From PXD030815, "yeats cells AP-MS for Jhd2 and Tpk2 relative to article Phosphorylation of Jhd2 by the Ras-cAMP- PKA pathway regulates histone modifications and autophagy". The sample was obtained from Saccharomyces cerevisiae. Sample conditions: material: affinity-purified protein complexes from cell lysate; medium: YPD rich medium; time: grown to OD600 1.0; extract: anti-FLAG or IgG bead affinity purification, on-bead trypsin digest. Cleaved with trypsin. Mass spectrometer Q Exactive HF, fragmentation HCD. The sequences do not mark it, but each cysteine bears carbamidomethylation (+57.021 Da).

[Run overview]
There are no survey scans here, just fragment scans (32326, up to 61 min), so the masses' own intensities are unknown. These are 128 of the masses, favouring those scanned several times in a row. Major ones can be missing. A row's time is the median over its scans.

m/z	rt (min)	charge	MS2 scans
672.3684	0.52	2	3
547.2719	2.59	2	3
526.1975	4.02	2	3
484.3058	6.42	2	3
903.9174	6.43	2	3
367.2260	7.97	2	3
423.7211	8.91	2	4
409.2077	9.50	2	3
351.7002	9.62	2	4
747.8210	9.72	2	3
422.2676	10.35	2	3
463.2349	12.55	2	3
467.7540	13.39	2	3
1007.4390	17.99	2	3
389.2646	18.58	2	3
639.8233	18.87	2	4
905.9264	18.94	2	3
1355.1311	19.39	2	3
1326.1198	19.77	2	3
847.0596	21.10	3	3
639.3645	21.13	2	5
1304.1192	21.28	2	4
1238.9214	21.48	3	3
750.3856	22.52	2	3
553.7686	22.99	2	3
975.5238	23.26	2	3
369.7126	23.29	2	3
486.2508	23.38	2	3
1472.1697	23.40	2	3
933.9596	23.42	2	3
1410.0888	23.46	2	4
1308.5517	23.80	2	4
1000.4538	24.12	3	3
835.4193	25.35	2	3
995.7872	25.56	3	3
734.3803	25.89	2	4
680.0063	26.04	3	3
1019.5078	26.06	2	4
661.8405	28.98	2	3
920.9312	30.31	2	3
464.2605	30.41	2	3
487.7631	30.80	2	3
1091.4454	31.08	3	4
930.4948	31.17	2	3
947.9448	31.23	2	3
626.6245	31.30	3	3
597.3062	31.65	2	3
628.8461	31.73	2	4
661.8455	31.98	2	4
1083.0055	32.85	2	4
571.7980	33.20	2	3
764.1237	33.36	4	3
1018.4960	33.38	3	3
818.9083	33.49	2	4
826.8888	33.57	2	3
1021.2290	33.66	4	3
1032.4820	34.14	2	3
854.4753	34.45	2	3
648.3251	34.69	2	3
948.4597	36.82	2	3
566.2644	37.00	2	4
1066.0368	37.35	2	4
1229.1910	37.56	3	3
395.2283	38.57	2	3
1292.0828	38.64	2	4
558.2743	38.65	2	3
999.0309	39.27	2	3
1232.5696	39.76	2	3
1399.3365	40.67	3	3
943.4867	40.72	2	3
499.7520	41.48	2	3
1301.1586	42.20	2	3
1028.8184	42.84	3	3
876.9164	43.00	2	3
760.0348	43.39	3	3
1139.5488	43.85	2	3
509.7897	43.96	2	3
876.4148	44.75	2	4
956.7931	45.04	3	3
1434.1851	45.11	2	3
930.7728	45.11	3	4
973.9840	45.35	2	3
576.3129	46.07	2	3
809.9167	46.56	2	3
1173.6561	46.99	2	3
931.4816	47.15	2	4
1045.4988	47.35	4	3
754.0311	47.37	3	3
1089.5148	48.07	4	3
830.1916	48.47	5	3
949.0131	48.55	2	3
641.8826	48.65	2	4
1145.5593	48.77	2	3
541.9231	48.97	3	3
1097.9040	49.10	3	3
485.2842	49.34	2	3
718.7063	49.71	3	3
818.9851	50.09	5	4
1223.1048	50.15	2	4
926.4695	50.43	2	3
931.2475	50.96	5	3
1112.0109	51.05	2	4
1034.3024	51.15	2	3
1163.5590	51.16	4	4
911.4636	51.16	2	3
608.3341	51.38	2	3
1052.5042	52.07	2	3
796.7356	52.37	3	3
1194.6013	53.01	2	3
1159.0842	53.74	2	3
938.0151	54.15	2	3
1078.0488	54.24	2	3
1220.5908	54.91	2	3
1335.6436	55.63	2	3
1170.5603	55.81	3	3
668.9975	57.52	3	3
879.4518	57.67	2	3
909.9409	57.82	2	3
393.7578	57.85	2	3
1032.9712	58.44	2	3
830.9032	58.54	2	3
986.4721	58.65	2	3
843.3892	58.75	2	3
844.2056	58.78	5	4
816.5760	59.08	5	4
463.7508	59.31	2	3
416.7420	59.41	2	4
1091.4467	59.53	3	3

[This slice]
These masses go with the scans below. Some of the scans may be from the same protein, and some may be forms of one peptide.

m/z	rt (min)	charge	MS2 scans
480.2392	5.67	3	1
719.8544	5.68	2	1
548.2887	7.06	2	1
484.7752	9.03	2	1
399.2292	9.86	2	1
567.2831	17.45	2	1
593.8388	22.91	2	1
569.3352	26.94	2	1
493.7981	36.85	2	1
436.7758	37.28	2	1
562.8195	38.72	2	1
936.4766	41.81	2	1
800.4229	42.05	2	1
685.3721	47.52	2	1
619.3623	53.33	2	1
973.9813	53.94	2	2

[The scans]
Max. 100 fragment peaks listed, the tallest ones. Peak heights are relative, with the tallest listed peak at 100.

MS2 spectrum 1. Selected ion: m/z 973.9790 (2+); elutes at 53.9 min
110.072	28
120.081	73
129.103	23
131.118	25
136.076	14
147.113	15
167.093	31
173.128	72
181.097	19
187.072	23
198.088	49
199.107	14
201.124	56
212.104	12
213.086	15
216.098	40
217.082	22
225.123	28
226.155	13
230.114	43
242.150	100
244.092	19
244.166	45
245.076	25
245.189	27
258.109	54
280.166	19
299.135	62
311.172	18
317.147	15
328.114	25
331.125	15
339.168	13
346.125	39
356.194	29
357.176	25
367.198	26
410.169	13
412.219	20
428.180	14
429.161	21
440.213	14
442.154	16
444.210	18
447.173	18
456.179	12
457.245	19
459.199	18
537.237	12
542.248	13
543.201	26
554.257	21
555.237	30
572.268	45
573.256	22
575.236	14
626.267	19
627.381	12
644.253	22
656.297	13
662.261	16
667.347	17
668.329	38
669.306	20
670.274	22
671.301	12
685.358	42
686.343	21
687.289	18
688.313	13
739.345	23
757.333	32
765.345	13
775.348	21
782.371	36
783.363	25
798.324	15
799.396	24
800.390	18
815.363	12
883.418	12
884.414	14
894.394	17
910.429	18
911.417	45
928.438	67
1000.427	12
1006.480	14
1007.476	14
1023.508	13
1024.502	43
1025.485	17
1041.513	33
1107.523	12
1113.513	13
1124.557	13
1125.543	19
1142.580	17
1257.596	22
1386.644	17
Proposed peptide: LQNTDLNELTDETQSIL [moderate]; alternatively QLNTDLNELTDETQSIL [very low]
Two adjacent residues could be the other way round.
From: Phenylalanine--tRNA ligase alpha subunit (FRS2, P15625), if the peptide is right
Peak labels (first sequence):
b(2)-NH3: 225.123
b(2): 242.150
y(2): 245.189
internal-TQS-H2O: 299.135
internal-TQS: 317.147
internal-TDE-H2O: 328.114
internal-NTD: 331.125
b(3)-NH3: 339.168
internal-TDE: 346.125
b(3): 356.194
internal-LNE: 357.176
b(4)-NH3: 440.213
internal-NTDL: 444.210
internal-TDET: 447.173
b(4): 457.245
b(5)-H2O: 554.257
b(5)-NH3: 555.237
b(5): 572.268
b(6)-H2O: 667.347
b(6)-NH3: 668.329
b(6): 685.358
b(7)-NH3: 782.371
b(7): 799.396
b(8)-H2O: 910.429
b(8)-NH3: 911.417
b(8): 928.438
b(9)-H2O: 1023.508
b(9)-NH3: 1024.502
b(9): 1041.513
b(10)-H2O: 1124.557
b(10)-NH3: 1125.543
b(10): 1142.580
b(11): 1257.596
b(12): 1386.644

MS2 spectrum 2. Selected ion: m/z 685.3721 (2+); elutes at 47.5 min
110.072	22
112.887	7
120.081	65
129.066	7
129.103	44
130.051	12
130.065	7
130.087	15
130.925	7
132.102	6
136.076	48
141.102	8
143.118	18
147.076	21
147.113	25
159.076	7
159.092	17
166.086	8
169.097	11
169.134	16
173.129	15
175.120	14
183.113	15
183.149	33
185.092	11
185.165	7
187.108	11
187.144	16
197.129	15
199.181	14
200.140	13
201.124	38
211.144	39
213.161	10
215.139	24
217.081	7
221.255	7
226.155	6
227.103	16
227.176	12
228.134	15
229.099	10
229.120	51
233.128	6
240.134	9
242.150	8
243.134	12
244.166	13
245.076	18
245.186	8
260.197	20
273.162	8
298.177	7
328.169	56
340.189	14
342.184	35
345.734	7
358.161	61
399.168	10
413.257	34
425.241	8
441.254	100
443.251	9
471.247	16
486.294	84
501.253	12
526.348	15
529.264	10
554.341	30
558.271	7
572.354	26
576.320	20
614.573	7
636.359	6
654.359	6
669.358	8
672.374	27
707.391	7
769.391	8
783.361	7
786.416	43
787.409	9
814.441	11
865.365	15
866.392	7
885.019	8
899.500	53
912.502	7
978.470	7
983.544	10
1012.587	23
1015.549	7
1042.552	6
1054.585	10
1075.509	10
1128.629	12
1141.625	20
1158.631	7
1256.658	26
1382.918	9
Proposed peptide: IDELLNWPELK [very high]
From: Uncharacterized oxidoreductase YJR096W (YJR096W, P47137)
Peak labels:
y(1)-H2O: 129.103
y(1)-NH3: 130.087
y(1): 147.113
Imm-W: 159.092
a(2): 201.124
b(2): 229.120
y(2): 260.197
internal-PEL: 340.189
b(3): 358.161
a(4): 443.251
b(4): 471.247
y(4): 486.294
y(5)-H2O: 654.359
y(5): 672.374
y(6)-NH3: 769.391
y(6): 786.416
y(7): 899.500
y(8): 1012.587
y(9): 1141.625
y(10): 1256.658

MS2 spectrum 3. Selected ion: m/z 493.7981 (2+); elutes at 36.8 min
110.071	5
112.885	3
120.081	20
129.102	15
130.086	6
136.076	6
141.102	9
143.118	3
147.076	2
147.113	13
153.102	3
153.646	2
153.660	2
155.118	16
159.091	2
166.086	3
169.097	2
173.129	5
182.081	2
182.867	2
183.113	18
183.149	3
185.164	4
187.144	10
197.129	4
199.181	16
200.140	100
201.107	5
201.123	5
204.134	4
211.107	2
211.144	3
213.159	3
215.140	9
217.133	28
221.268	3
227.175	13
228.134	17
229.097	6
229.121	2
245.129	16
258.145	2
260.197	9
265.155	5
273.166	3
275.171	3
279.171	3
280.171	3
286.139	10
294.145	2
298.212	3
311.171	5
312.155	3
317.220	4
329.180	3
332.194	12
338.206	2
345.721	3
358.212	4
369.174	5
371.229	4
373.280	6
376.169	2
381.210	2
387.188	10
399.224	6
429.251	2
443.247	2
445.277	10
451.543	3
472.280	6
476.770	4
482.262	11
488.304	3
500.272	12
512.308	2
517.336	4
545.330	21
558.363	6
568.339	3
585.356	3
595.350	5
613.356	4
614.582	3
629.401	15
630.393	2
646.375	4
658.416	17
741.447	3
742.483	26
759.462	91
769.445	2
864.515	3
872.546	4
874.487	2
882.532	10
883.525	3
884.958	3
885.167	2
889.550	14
Proposed peptide: NITLGDLIK [very high]
From: Phenylalanine--tRNA ligase alpha subunit (FRS2, P15625)
Peak labels:
y(1)-H2O: 129.102
y(1)-NH3: 130.086
y(1): 147.113
a(2): 200.140
b(2)-NH3: 211.107
b(2): 228.134
y(2): 260.197
y(5)^2+: 273.166
internal-LGD: 286.139
b(3)-H2O: 311.171
b(3)-NH3: 312.155
b(3): 329.180
y(7)-H2O^2+: 371.229
y(3): 373.280
internal-TLGD: 387.188
internal-LGDL: 399.224
b(5)-NH3: 482.262
y(4): 488.304
y(5): 545.330
y(6): 658.416
y(7)-H2O: 741.447
y(7): 759.462
y(8): 872.546

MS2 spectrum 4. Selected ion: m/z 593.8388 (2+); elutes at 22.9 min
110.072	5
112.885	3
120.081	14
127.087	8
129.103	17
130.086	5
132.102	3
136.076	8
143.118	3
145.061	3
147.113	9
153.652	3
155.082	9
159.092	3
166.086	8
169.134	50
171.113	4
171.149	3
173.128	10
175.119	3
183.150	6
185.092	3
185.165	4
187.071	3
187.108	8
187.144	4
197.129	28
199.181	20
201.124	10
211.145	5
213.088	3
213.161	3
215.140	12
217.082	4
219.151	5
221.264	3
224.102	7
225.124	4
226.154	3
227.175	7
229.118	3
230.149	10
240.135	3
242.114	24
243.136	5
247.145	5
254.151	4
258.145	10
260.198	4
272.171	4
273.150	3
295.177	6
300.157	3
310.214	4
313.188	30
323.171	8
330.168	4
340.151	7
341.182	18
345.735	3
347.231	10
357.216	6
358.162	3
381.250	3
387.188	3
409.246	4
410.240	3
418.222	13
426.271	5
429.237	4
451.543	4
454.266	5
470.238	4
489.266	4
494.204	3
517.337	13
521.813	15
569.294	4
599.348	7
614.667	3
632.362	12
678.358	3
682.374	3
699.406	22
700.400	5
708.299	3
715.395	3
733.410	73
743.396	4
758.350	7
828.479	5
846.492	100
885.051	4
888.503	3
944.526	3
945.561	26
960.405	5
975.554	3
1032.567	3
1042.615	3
Proposed peptide: SGPVITDVASLK [very high]
From: Multifunctional protein URA2 (URA2, P07259)
Peak labels:
y(1)-H2O: 129.103
y(1)-NH3: 130.086
b(2): 145.061
y(1): 147.113
b(3)-H2O: 224.102
internal-VAS-H2O: 240.135
b(3): 242.114
internal-GPV: 254.151
internal-VAS: 258.145
y(2): 260.198
internal-PVI: 310.214
a(4): 313.188
b(4)-H2O: 323.171
internal-ITD: 330.168
b(4): 341.182
y(3): 347.231
internal-TDVA: 387.188
a(5): 426.271
internal-VITD: 429.237
b(5): 454.266
y(5): 517.337
y(10)^2+: 521.813
y(6): 632.362
y(7)-H2O: 715.395
y(7): 733.410
y(8)-H2O: 828.479
y(8): 846.492
y(9): 945.561
y(10): 1042.615

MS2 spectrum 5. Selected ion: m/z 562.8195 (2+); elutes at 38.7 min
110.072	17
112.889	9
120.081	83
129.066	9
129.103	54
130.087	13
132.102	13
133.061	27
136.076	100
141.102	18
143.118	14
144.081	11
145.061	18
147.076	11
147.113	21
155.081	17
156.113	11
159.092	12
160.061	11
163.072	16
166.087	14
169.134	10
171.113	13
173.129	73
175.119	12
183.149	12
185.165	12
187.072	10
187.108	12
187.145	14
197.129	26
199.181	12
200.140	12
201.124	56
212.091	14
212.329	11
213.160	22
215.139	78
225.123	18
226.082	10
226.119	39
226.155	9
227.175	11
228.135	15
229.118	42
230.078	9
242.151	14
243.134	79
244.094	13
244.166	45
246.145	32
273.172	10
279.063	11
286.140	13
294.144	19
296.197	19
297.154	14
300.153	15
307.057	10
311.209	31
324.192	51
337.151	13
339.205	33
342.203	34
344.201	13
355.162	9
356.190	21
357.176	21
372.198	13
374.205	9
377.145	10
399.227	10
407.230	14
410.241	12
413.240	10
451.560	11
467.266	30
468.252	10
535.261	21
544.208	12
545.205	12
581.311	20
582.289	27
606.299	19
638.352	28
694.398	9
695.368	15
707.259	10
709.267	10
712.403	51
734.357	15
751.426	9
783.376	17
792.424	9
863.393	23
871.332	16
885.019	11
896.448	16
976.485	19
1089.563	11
Proposed peptide: ELVAPGAIQNL [very high]
From: Multifunctional protein URA2 (URA2, P07259)
Peak labels:
y(1): 132.102
a(2): 215.139
b(2)-H2O: 225.123
internal-APG: 226.119
y(2)-H2O: 228.135
y(2)-NH3: 229.118
internal-GAI: 242.151
b(2): 243.134
y(2): 246.145
internal-APGA: 297.154
b(3)-H2O: 324.192
internal-PGAI: 339.205
b(3): 342.203
y(3)-NH3: 357.176
y(3): 374.205
b(4): 413.240
internal-PGAIQ: 467.266
b(7): 638.352
y(7)-NH3: 695.368
y(7): 712.403

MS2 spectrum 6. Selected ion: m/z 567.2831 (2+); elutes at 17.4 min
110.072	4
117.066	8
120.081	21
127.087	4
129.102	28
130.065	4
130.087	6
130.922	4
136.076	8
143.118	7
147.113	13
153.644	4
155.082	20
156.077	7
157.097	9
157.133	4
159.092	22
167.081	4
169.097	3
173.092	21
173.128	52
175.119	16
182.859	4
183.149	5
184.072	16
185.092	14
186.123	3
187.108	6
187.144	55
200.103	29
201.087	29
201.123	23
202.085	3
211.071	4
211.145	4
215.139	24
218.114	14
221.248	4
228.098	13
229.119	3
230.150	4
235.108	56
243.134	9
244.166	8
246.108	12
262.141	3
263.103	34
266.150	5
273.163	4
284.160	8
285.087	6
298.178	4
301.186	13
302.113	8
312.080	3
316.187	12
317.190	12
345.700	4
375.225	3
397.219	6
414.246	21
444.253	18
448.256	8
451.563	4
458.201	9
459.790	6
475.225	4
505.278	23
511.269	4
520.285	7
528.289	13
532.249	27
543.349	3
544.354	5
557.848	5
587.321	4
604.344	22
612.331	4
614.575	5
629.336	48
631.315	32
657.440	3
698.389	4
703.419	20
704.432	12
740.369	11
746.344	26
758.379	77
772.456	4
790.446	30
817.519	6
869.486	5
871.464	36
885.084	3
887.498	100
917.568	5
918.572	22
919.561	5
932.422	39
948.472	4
Proposed peptide: DFIETNPAAR [very high]
From: Phenylalanine--tRNA ligase alpha subunit (FRS2, P15625)
Peak labels:
Imm-F: 120.081
y(1): 175.119
a(2): 235.108
b(2): 263.103
y(3): 317.190
y(4)-NH3: 397.219
y(4): 414.246
y(5): 528.289
y(6): 629.336
y(7)-H2O: 740.369
y(7): 758.379
y(8): 871.464

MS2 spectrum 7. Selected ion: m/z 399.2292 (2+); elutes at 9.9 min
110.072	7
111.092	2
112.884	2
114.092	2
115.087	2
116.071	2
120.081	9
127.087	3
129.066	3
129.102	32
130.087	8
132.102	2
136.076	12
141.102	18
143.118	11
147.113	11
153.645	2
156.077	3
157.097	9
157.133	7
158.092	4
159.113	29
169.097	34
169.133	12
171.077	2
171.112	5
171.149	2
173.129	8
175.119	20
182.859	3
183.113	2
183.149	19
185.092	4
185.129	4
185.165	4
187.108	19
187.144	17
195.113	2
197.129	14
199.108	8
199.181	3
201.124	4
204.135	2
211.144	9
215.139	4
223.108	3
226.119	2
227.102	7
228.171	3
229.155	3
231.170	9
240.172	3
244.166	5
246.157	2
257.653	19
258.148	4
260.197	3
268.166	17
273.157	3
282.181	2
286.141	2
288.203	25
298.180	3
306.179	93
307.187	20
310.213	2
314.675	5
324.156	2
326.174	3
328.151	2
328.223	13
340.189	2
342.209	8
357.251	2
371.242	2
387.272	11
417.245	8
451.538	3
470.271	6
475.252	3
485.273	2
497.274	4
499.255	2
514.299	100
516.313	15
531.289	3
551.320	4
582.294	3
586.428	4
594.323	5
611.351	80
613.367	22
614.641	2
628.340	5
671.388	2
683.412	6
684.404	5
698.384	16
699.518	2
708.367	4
Proposed peptide: VSPPELR [very high]
From: Multifunctional protein URA2 (URA2, P07259)
Peak labels:
internal-SP-CO: 157.097
y(1)-NH3: 158.092
a(2): 159.113
b(2)-H2O: 169.097
y(1): 175.119
internal-SP: 185.092
b(2): 187.108
internal-PP: 195.113
internal-PE-CO: 199.108
internal-PE: 227.102
y(4)^2+: 257.653
y(2): 288.203
y(5)^2+: 306.179
internal-PPE: 324.156
internal-PEL: 340.189
y(3): 417.245
y(4)-NH3: 497.274
y(4): 514.299
y(5)-NH3: 594.323
y(5): 611.351
y(6): 698.384

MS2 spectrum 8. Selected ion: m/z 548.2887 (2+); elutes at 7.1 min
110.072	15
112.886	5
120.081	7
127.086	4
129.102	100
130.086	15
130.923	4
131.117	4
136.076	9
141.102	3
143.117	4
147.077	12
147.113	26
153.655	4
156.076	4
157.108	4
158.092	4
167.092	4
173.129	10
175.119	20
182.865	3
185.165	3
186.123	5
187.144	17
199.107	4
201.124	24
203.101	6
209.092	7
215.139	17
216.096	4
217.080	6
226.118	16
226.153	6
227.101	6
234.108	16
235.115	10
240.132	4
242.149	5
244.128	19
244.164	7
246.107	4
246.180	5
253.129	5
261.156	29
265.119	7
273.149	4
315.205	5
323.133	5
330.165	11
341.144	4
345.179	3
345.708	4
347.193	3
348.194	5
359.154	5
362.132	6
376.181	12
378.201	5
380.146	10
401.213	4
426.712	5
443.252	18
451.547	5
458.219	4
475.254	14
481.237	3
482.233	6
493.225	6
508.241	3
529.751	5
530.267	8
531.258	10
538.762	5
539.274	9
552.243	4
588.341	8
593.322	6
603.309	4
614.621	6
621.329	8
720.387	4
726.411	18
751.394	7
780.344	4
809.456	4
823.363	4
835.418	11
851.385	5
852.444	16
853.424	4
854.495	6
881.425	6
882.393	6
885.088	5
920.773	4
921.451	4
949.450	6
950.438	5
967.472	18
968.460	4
Proposed peptide: KDTYIVDNK [very high]
From: Multifunctional protein URA2 (URA2, P07259)
Peak labels:
y(1)-H2O: 129.102
y(1)-NH3: 130.086
Imm-Y: 136.076
y(1): 147.113
b(2)-H2O: 226.118
b(2)-NH3: 227.101
b(2): 244.128
b(4)-NH3^2+: 246.107
y(2): 261.156
b(3): 345.179
y(3)-NH3: 359.154
internal-DTY-H2O: 362.132
y(3): 376.181
internal-TYI: 378.201
internal-DTY: 380.146
y(4)-NH3: 458.219
y(4): 475.254
internal-DTYI: 493.225
b(4): 508.241
p-H2O^2+: 539.274
y(5): 588.341
b(5)-H2O: 603.309
b(5): 621.329
b(6): 720.387
y(6): 751.394
b(7): 835.418
y(7): 852.444
b(8): 949.450
y(8)-NH3: 950.438
y(8): 967.472

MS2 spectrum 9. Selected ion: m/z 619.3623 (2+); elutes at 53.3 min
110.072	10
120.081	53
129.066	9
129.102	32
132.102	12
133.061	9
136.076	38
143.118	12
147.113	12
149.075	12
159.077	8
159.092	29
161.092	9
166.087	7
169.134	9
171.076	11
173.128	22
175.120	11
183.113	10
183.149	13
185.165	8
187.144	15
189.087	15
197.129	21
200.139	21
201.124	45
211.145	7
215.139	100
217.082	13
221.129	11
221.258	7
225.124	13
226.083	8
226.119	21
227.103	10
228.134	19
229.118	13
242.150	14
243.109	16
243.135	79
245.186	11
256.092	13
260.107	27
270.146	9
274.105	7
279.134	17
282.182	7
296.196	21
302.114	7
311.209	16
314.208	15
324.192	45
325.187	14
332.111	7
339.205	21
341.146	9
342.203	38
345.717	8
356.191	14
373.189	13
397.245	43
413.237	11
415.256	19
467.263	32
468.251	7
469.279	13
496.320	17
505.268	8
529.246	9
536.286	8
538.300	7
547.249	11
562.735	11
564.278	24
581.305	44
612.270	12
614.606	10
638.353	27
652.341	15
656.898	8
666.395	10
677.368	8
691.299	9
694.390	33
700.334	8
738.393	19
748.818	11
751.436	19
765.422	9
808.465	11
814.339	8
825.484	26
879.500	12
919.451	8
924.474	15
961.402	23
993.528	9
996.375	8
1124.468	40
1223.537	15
Compared with scan 5, the neutral mass is about 113.09 Da heavier. Recurring here: scan 5's b(2), b(3), b(4), b(7) and y(1). Moved by the same mass: scan 5's y(7) to 825.484 (y(8) here).
Proposed peptide: ELVAPGAIQNLI [very high]
From: Multifunctional protein URA2 (URA2, P07259)
Peak labels:
y(1): 132.102
a(2): 215.139
b(2)-H2O: 225.124
internal-APG: 226.119
internal-GAI: 242.150
b(2): 243.135
y(2): 245.186
a(3): 314.208
b(3)-H2O: 324.192
internal-VAPG: 325.187
internal-PGAI: 339.205
b(3): 342.203
internal-IQN: 356.191
b(4): 413.237
internal-PGAIQ: 467.263
y(4)-H2O: 469.279
internal-PGAIQN: 581.305
b(7): 638.353
b(8): 751.436
y(8): 825.484
b(9): 879.500

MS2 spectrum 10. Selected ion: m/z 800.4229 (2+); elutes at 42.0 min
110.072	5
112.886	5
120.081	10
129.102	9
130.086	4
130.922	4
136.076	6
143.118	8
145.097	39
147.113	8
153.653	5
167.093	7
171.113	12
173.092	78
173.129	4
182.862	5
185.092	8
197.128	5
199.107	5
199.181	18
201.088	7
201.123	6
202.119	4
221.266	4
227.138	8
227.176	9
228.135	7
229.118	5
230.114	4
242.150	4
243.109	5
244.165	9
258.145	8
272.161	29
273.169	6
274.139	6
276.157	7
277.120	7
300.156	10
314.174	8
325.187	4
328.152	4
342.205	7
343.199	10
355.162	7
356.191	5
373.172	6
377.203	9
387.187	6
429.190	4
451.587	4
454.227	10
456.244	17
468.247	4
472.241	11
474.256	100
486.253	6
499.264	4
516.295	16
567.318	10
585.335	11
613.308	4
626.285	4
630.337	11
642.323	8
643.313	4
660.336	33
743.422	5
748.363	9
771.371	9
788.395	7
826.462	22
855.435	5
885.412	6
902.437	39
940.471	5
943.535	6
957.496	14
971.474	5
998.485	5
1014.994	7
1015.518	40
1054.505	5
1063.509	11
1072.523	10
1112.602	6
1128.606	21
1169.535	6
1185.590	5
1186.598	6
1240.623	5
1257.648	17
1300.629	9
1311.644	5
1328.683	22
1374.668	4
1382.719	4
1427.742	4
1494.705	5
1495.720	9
Proposed peptide: TAVAELLNQWPTEK [very high]
From: Multifunctional protein URA2 (URA2, P07259)
Peak labels:
y(1)-H2O: 129.102
y(1)-NH3: 130.086
internal-AV-CO: 143.118
a(2): 145.097
y(1): 147.113
internal-AV: 171.113
b(2): 173.092
internal-PT: 199.107
internal-LL-CO: 199.181
internal-AE: 201.088
internal-LL: 227.176
internal-LN: 228.135
internal-AVA: 242.150
internal-NQ: 243.109
a(3): 244.165
y(2)-H2O: 258.145
b(3): 272.161
y(2): 276.157
internal-VAE: 300.156
internal-AEL: 314.174
b(4)-H2O: 325.187
internal-PTE: 328.152
b(4): 343.199
internal-LNQ: 356.191
y(3): 377.203
internal-NQW: 429.190
b(5)-H2O: 454.227
y(4)-H2O: 456.244
b(5): 472.241
y(4): 474.256
y(8)-H2O^2+: 499.264
b(6)-H2O: 567.318
y(5)-H2O: 642.323
y(5)-NH3: 643.313
y(5): 660.336
y(6)-NH3: 771.371
y(6): 788.395
y(7)-NH3: 885.412
y(7): 902.437
y(8): 1015.518
y(9): 1128.606
y(10)-NH3: 1240.623
y(10): 1257.648
y(11): 1328.683
y(12): 1427.742

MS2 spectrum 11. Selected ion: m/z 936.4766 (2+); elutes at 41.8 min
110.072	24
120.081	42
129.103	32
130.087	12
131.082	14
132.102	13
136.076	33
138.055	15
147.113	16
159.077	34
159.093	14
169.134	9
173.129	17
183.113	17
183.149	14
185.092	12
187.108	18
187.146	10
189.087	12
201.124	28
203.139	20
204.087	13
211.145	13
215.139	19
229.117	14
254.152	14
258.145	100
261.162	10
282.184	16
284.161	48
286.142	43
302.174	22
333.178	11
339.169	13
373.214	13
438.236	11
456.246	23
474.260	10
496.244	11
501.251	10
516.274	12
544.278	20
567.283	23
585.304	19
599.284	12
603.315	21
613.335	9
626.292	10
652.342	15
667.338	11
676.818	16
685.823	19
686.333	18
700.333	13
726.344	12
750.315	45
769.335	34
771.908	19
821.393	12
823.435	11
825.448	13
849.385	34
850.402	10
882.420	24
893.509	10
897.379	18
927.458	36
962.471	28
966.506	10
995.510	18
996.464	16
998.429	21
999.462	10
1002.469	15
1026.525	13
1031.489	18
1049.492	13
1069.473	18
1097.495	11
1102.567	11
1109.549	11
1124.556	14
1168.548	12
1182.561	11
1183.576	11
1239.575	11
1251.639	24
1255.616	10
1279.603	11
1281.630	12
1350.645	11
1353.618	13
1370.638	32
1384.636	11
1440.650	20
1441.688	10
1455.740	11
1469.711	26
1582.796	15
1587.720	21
Proposed peptide: STLATFPQHGSQDVLSAL [very high]
From: Phenylalanine--tRNA ligase alpha subunit (FRS2, P15625)
Peak labels:
Imm-H: 110.072
Imm-F: 120.081
y(1): 132.102
b(2): 189.087
y(2): 203.139
b(3)-H2O: 284.161
b(3): 302.174
b(4): 373.214
b(5)-H2O: 456.246
b(5): 474.260
b(6)-H2O: 603.315
b(13)-H2O^2+: 676.818
b(13)^2+: 685.823
b(14)-H2O^2+: 726.344
y(10): 1026.525
b(11)-H2O: 1109.549
y(12): 1251.639
b(12): 1255.616
b(13)-NH3: 1353.618
b(13): 1370.638
b(14): 1469.711
b(15): 1582.796

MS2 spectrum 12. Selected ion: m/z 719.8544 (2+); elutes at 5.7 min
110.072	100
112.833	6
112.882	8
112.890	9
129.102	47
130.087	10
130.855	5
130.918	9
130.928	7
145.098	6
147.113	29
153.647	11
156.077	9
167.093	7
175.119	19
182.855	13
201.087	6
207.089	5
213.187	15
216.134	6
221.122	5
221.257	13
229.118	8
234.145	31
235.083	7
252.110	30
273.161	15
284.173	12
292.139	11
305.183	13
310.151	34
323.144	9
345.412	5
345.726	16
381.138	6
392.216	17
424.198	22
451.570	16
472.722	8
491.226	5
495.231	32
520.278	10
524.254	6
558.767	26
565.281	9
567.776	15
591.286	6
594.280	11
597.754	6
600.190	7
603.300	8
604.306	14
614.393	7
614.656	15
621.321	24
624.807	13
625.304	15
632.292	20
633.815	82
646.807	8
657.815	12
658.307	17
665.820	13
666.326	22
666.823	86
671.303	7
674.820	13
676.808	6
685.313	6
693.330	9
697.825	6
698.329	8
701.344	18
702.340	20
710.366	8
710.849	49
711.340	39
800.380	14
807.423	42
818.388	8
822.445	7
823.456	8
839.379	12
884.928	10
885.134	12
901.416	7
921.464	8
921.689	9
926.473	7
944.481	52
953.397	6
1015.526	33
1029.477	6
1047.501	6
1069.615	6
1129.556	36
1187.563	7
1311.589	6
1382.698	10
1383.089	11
Proposed peptide: TAHNAHSVTQSASK [very high]
From: Multifunctional protein URA2 (URA2, P07259)
Peak labels:
Imm-H: 110.072
y(1)-H2O: 129.102
y(1)-NH3: 130.087
a(2): 145.098
y(1): 147.113
y(2)-H2O: 216.134
y(2): 234.145
internal-HN: 252.110
b(3)-H2O: 292.139
y(3): 305.183
b(3): 310.151
internal-AHN: 323.144
y(4): 392.216
b(4): 424.198
b(5): 495.231
y(5): 520.278
b(10)^2+: 524.254
b(11)-H2O^2+: 558.767
y(11)^2+: 565.281
b(11)^2+: 567.776
b(12)-H2O^2+: 594.280
y(6): 621.321
y(12)-H2O^2+: 624.807
y(12)-NH3^2+: 625.304
b(6): 632.292
y(12)^2+: 633.815
b(13)^2+: 646.807
p-H2O^2+: 710.849
p-NH3^2+: 711.340
b(8)-H2O: 800.380
y(8): 807.423
b(8): 818.388
y(9)-H2O: 926.473
y(9): 944.481
y(10): 1015.526
b(10)-H2O: 1029.477
b(10): 1047.501
y(11): 1129.556
b(12)-H2O: 1187.563

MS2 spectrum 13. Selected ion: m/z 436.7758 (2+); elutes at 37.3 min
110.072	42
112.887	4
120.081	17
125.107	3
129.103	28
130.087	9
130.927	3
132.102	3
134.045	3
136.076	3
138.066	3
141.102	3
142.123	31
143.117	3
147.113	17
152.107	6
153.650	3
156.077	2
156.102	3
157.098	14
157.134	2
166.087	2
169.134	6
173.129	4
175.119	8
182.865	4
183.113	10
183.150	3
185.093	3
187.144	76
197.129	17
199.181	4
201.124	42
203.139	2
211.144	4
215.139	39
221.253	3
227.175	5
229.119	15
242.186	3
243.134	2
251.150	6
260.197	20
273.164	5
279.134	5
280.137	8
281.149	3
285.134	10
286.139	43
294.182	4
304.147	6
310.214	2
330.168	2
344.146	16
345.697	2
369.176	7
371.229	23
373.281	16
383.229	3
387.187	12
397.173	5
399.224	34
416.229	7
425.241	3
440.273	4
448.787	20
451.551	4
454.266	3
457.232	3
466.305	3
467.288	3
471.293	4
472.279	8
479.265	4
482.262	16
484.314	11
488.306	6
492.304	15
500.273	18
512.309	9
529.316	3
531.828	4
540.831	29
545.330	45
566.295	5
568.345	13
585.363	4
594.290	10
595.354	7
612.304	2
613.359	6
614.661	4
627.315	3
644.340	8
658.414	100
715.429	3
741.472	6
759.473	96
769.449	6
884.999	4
Compared with scan 3, this peptide measures about 114.04 Da lighter. Shared peaks include that scan's y(1), y(2), y(3), y(4), y(5) and y(6). Moved by the same mass: that scan's b(3) to 215.139 (b(2) here).
Proposed peptide: ITLGDLIK [very high]
From: Phenylalanine--tRNA ligase alpha subunit (FRS2, P15625)
Peak labels:
y(1)-H2O: 129.103
y(1)-NH3: 130.087
y(1): 147.113
a(2): 187.144
b(2)-H2O: 197.129
internal-LI-CO: 199.181
internal-DL-CO: 201.124
b(2): 215.139
internal-LI: 227.175
internal-DL: 229.119
y(2)-H2O: 242.186
y(2): 260.197
internal-LGD: 286.139
b(3)-H2O: 310.214
y(7)-H2O^2+: 371.229
y(3): 373.281
internal-TLGD: 387.187
internal-LGDL: 399.224
a(5): 472.279
b(5)-H2O: 482.262
y(4): 488.306
b(5): 500.273
y(5): 545.330
a(6): 585.363
b(6): 613.359
y(6): 658.414

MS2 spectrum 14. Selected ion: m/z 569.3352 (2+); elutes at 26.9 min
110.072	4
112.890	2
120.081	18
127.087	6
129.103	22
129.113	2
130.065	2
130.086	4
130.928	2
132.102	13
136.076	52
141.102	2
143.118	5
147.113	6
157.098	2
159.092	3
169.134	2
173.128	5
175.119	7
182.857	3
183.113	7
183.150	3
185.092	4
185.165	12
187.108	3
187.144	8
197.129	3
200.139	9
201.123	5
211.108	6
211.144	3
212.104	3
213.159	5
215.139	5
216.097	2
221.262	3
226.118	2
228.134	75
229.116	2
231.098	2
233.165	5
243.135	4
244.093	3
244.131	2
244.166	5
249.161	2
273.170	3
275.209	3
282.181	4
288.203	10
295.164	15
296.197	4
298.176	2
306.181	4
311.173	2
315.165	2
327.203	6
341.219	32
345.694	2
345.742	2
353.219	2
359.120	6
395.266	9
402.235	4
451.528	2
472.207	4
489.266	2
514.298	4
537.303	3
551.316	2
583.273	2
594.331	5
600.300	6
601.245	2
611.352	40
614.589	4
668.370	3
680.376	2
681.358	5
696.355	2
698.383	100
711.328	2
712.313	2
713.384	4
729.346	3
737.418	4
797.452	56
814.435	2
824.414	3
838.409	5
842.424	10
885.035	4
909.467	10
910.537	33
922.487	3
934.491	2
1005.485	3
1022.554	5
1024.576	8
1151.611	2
Relative to scan 7, this peptide measures about 340.21 Da heavier. Shared peaks include scan 7's y(1), y(2), y(4), y(5), y(5)^2+ and y(6).
Proposed peptide: INLVSPPELR [very high]
From: Multifunctional protein URA2 (URA2, P07259)
Peak labels:
Imm-R: 129.113
internal-SP-CO: 157.098
y(1): 175.119
internal-SP: 185.092
internal-LV-CO: 185.165
internal-VS: 187.108
a(2): 200.139
b(2)-NH3: 211.108
internal-LV: 213.159
internal-EL-CO: 215.139
b(2): 228.134
internal-EL: 243.135
y(2): 288.203
y(5)^2+: 306.181
internal-NLV: 327.203
b(3): 341.219
y(4): 514.298
y(5)-NH3: 594.331
y(5): 611.352
y(6)-H2O: 680.376
y(6)-NH3: 681.358
y(6): 698.383
y(7): 797.452
y(8): 910.537
y(9): 1024.576

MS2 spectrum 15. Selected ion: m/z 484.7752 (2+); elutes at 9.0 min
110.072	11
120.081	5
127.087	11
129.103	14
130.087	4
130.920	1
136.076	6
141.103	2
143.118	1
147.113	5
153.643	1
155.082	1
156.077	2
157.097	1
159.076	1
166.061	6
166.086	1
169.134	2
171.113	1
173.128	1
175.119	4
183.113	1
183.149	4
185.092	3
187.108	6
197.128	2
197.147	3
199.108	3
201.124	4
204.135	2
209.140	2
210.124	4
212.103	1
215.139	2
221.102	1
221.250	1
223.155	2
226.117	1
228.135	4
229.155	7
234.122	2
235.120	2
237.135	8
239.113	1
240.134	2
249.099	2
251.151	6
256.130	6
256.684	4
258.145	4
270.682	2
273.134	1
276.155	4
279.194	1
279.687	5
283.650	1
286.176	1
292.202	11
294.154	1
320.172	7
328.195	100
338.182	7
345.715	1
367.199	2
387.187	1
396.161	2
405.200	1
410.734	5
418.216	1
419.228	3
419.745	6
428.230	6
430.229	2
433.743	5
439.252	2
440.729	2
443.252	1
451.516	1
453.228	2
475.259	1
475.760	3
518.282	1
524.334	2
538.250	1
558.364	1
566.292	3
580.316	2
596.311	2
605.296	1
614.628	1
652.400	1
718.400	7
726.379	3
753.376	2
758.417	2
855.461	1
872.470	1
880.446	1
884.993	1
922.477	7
Proposed peptide: IHSLLEEK [very high]
From: Translation machinery-associated protein 22 (TMA22, P47089)
Peak labels:
Imm-H: 110.072
y(1)-H2O: 129.103
y(1)-NH3: 130.087
y(1): 147.113
a(2): 223.155
b(2): 251.151
y(2)-H2O: 258.145
y(2): 276.155
b(3)-H2O: 320.172
b(3): 338.182
y(3)-H2O: 387.187
y(3): 405.200
y(7)-H2O^2+: 419.228
y(7)^2+: 428.230
y(4): 518.282
y(6): 718.400
y(7): 855.461

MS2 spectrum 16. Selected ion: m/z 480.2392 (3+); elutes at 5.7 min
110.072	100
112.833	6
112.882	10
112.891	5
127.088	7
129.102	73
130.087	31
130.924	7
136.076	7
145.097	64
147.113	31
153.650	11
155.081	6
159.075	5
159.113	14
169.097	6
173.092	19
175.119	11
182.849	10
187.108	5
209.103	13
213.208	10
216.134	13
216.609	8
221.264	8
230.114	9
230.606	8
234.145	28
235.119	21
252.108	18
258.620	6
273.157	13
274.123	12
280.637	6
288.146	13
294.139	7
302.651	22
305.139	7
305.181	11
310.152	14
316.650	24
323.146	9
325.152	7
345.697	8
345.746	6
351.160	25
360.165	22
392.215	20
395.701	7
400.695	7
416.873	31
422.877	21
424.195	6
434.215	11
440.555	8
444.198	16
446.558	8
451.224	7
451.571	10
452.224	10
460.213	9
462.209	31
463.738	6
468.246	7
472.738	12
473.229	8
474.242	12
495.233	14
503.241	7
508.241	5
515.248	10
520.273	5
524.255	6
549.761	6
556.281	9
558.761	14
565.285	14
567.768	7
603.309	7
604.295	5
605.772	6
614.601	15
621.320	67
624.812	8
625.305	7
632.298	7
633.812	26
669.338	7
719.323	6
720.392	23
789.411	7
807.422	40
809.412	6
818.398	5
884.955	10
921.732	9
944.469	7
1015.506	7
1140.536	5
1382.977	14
Same neutral mass as scan 12, in a different charge state and at about the same time. Recurring here: scan 12's y(4), y(5), y(6), y(8), y(9), y(10), y(11)^2+ and y(12)^2+.
Proposed peptide: TAHNAHSVTQSASK [very high]
From: Multifunctional protein URA2 (URA2, P07259)
Peak labels:
Imm-H: 110.072
y(1)-H2O: 129.102
y(1)-NH3: 130.087
a(2): 145.097
y(1): 147.113
b(2)-H2O: 155.081
internal-SA: 159.075
internal-SV-CO: 159.113
internal-SV-H2O: 169.097
b(2): 173.092
internal-SV: 187.108
internal-AH: 209.103
y(2)-H2O: 216.134
internal-TQ: 230.114
y(2): 234.145
internal-HN: 252.108
y(6)-NH3^2+: 302.651
y(3): 305.181
b(3): 310.152
b(6)^2+: 316.650
internal-AHN: 323.146
b(7)-H2O^2+: 351.160
b(7)^2+: 360.165
y(4): 392.215
y(8)-NH3^2+: 395.701
b(8)-H2O^2+: 400.695
y(12)^3+: 422.877
b(4): 424.195
y(13)^3+: 446.558
b(9)-H2O^2+: 451.224
y(9)-H2O^2+: 463.738
y(9)^2+: 472.738
p-H2O^3+: 474.242
b(5): 495.233
y(5)-NH3: 503.241
b(10)-H2O^2+: 515.248
y(5): 520.273
b(10)^2+: 524.255
y(11)-H2O^2+: 556.281
b(11)-H2O^2+: 558.761
y(11)^2+: 565.285
b(11)^2+: 567.768
y(6)-H2O: 603.309
y(6)-NH3: 604.295
y(6): 621.320
y(12)-H2O^2+: 624.812
y(12)-NH3^2+: 625.305
b(6): 632.298
y(12)^2+: 633.812
y(13)^2+: 669.338
b(7): 719.323
y(7): 720.392
y(8)-H2O: 789.411
y(8): 807.422
b(8): 818.398
y(9): 944.469
y(10): 1015.506

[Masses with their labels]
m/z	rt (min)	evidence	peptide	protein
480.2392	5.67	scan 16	TAHNAHSVTQSASK	URA2
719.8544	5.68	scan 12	TAHNAHSVTQSASK	URA2
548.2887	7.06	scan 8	KDTYIVDNK	URA2
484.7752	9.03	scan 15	IHSLLEEK	TMA22
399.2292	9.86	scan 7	VSPPELR	URA2
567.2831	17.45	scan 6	DFIETNPAAR	FRS2
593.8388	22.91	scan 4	SGPVITDVASLK	URA2
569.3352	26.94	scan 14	INLVSPPELR	URA2
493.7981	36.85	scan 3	NITLGDLIK	FRS2
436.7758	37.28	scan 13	ITLGDLIK	FRS2
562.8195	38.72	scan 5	ELVAPGAIQNL	URA2
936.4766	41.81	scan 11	STLATFPQHGSQDVLSAL	FRS2
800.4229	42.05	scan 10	TAVAELLNQWPTEK	URA2
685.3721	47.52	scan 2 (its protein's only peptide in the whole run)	IDELLNWPELK	YJR096W (rests on one peptide)
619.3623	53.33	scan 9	ELVAPGAIQNLI	URA2
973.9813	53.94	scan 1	LQNTDLNELTDETQSIL (uncertain)	FRS2, if the peptide is right

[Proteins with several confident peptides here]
- Scans 3, 6, 11 and 13: 4 peptides of Phenylalanine--tRNA ligase alpha subunit (FRS2, P15625). These scans cover residues 20-37, 383-391 and 487-496 of its 503 residues. Scan 1 may belong here too.
- Scans 4, 5, 7, 8, 9, 10, 12, 14 and 16: 8 peptides of Multifunctional protein URA2 (URA2, P07259). These scans cover residues 1553-1564, 1585-1598, 1614-1627, 1891-1902, 2088-2097 and 2150-2158 of its 2214 residues.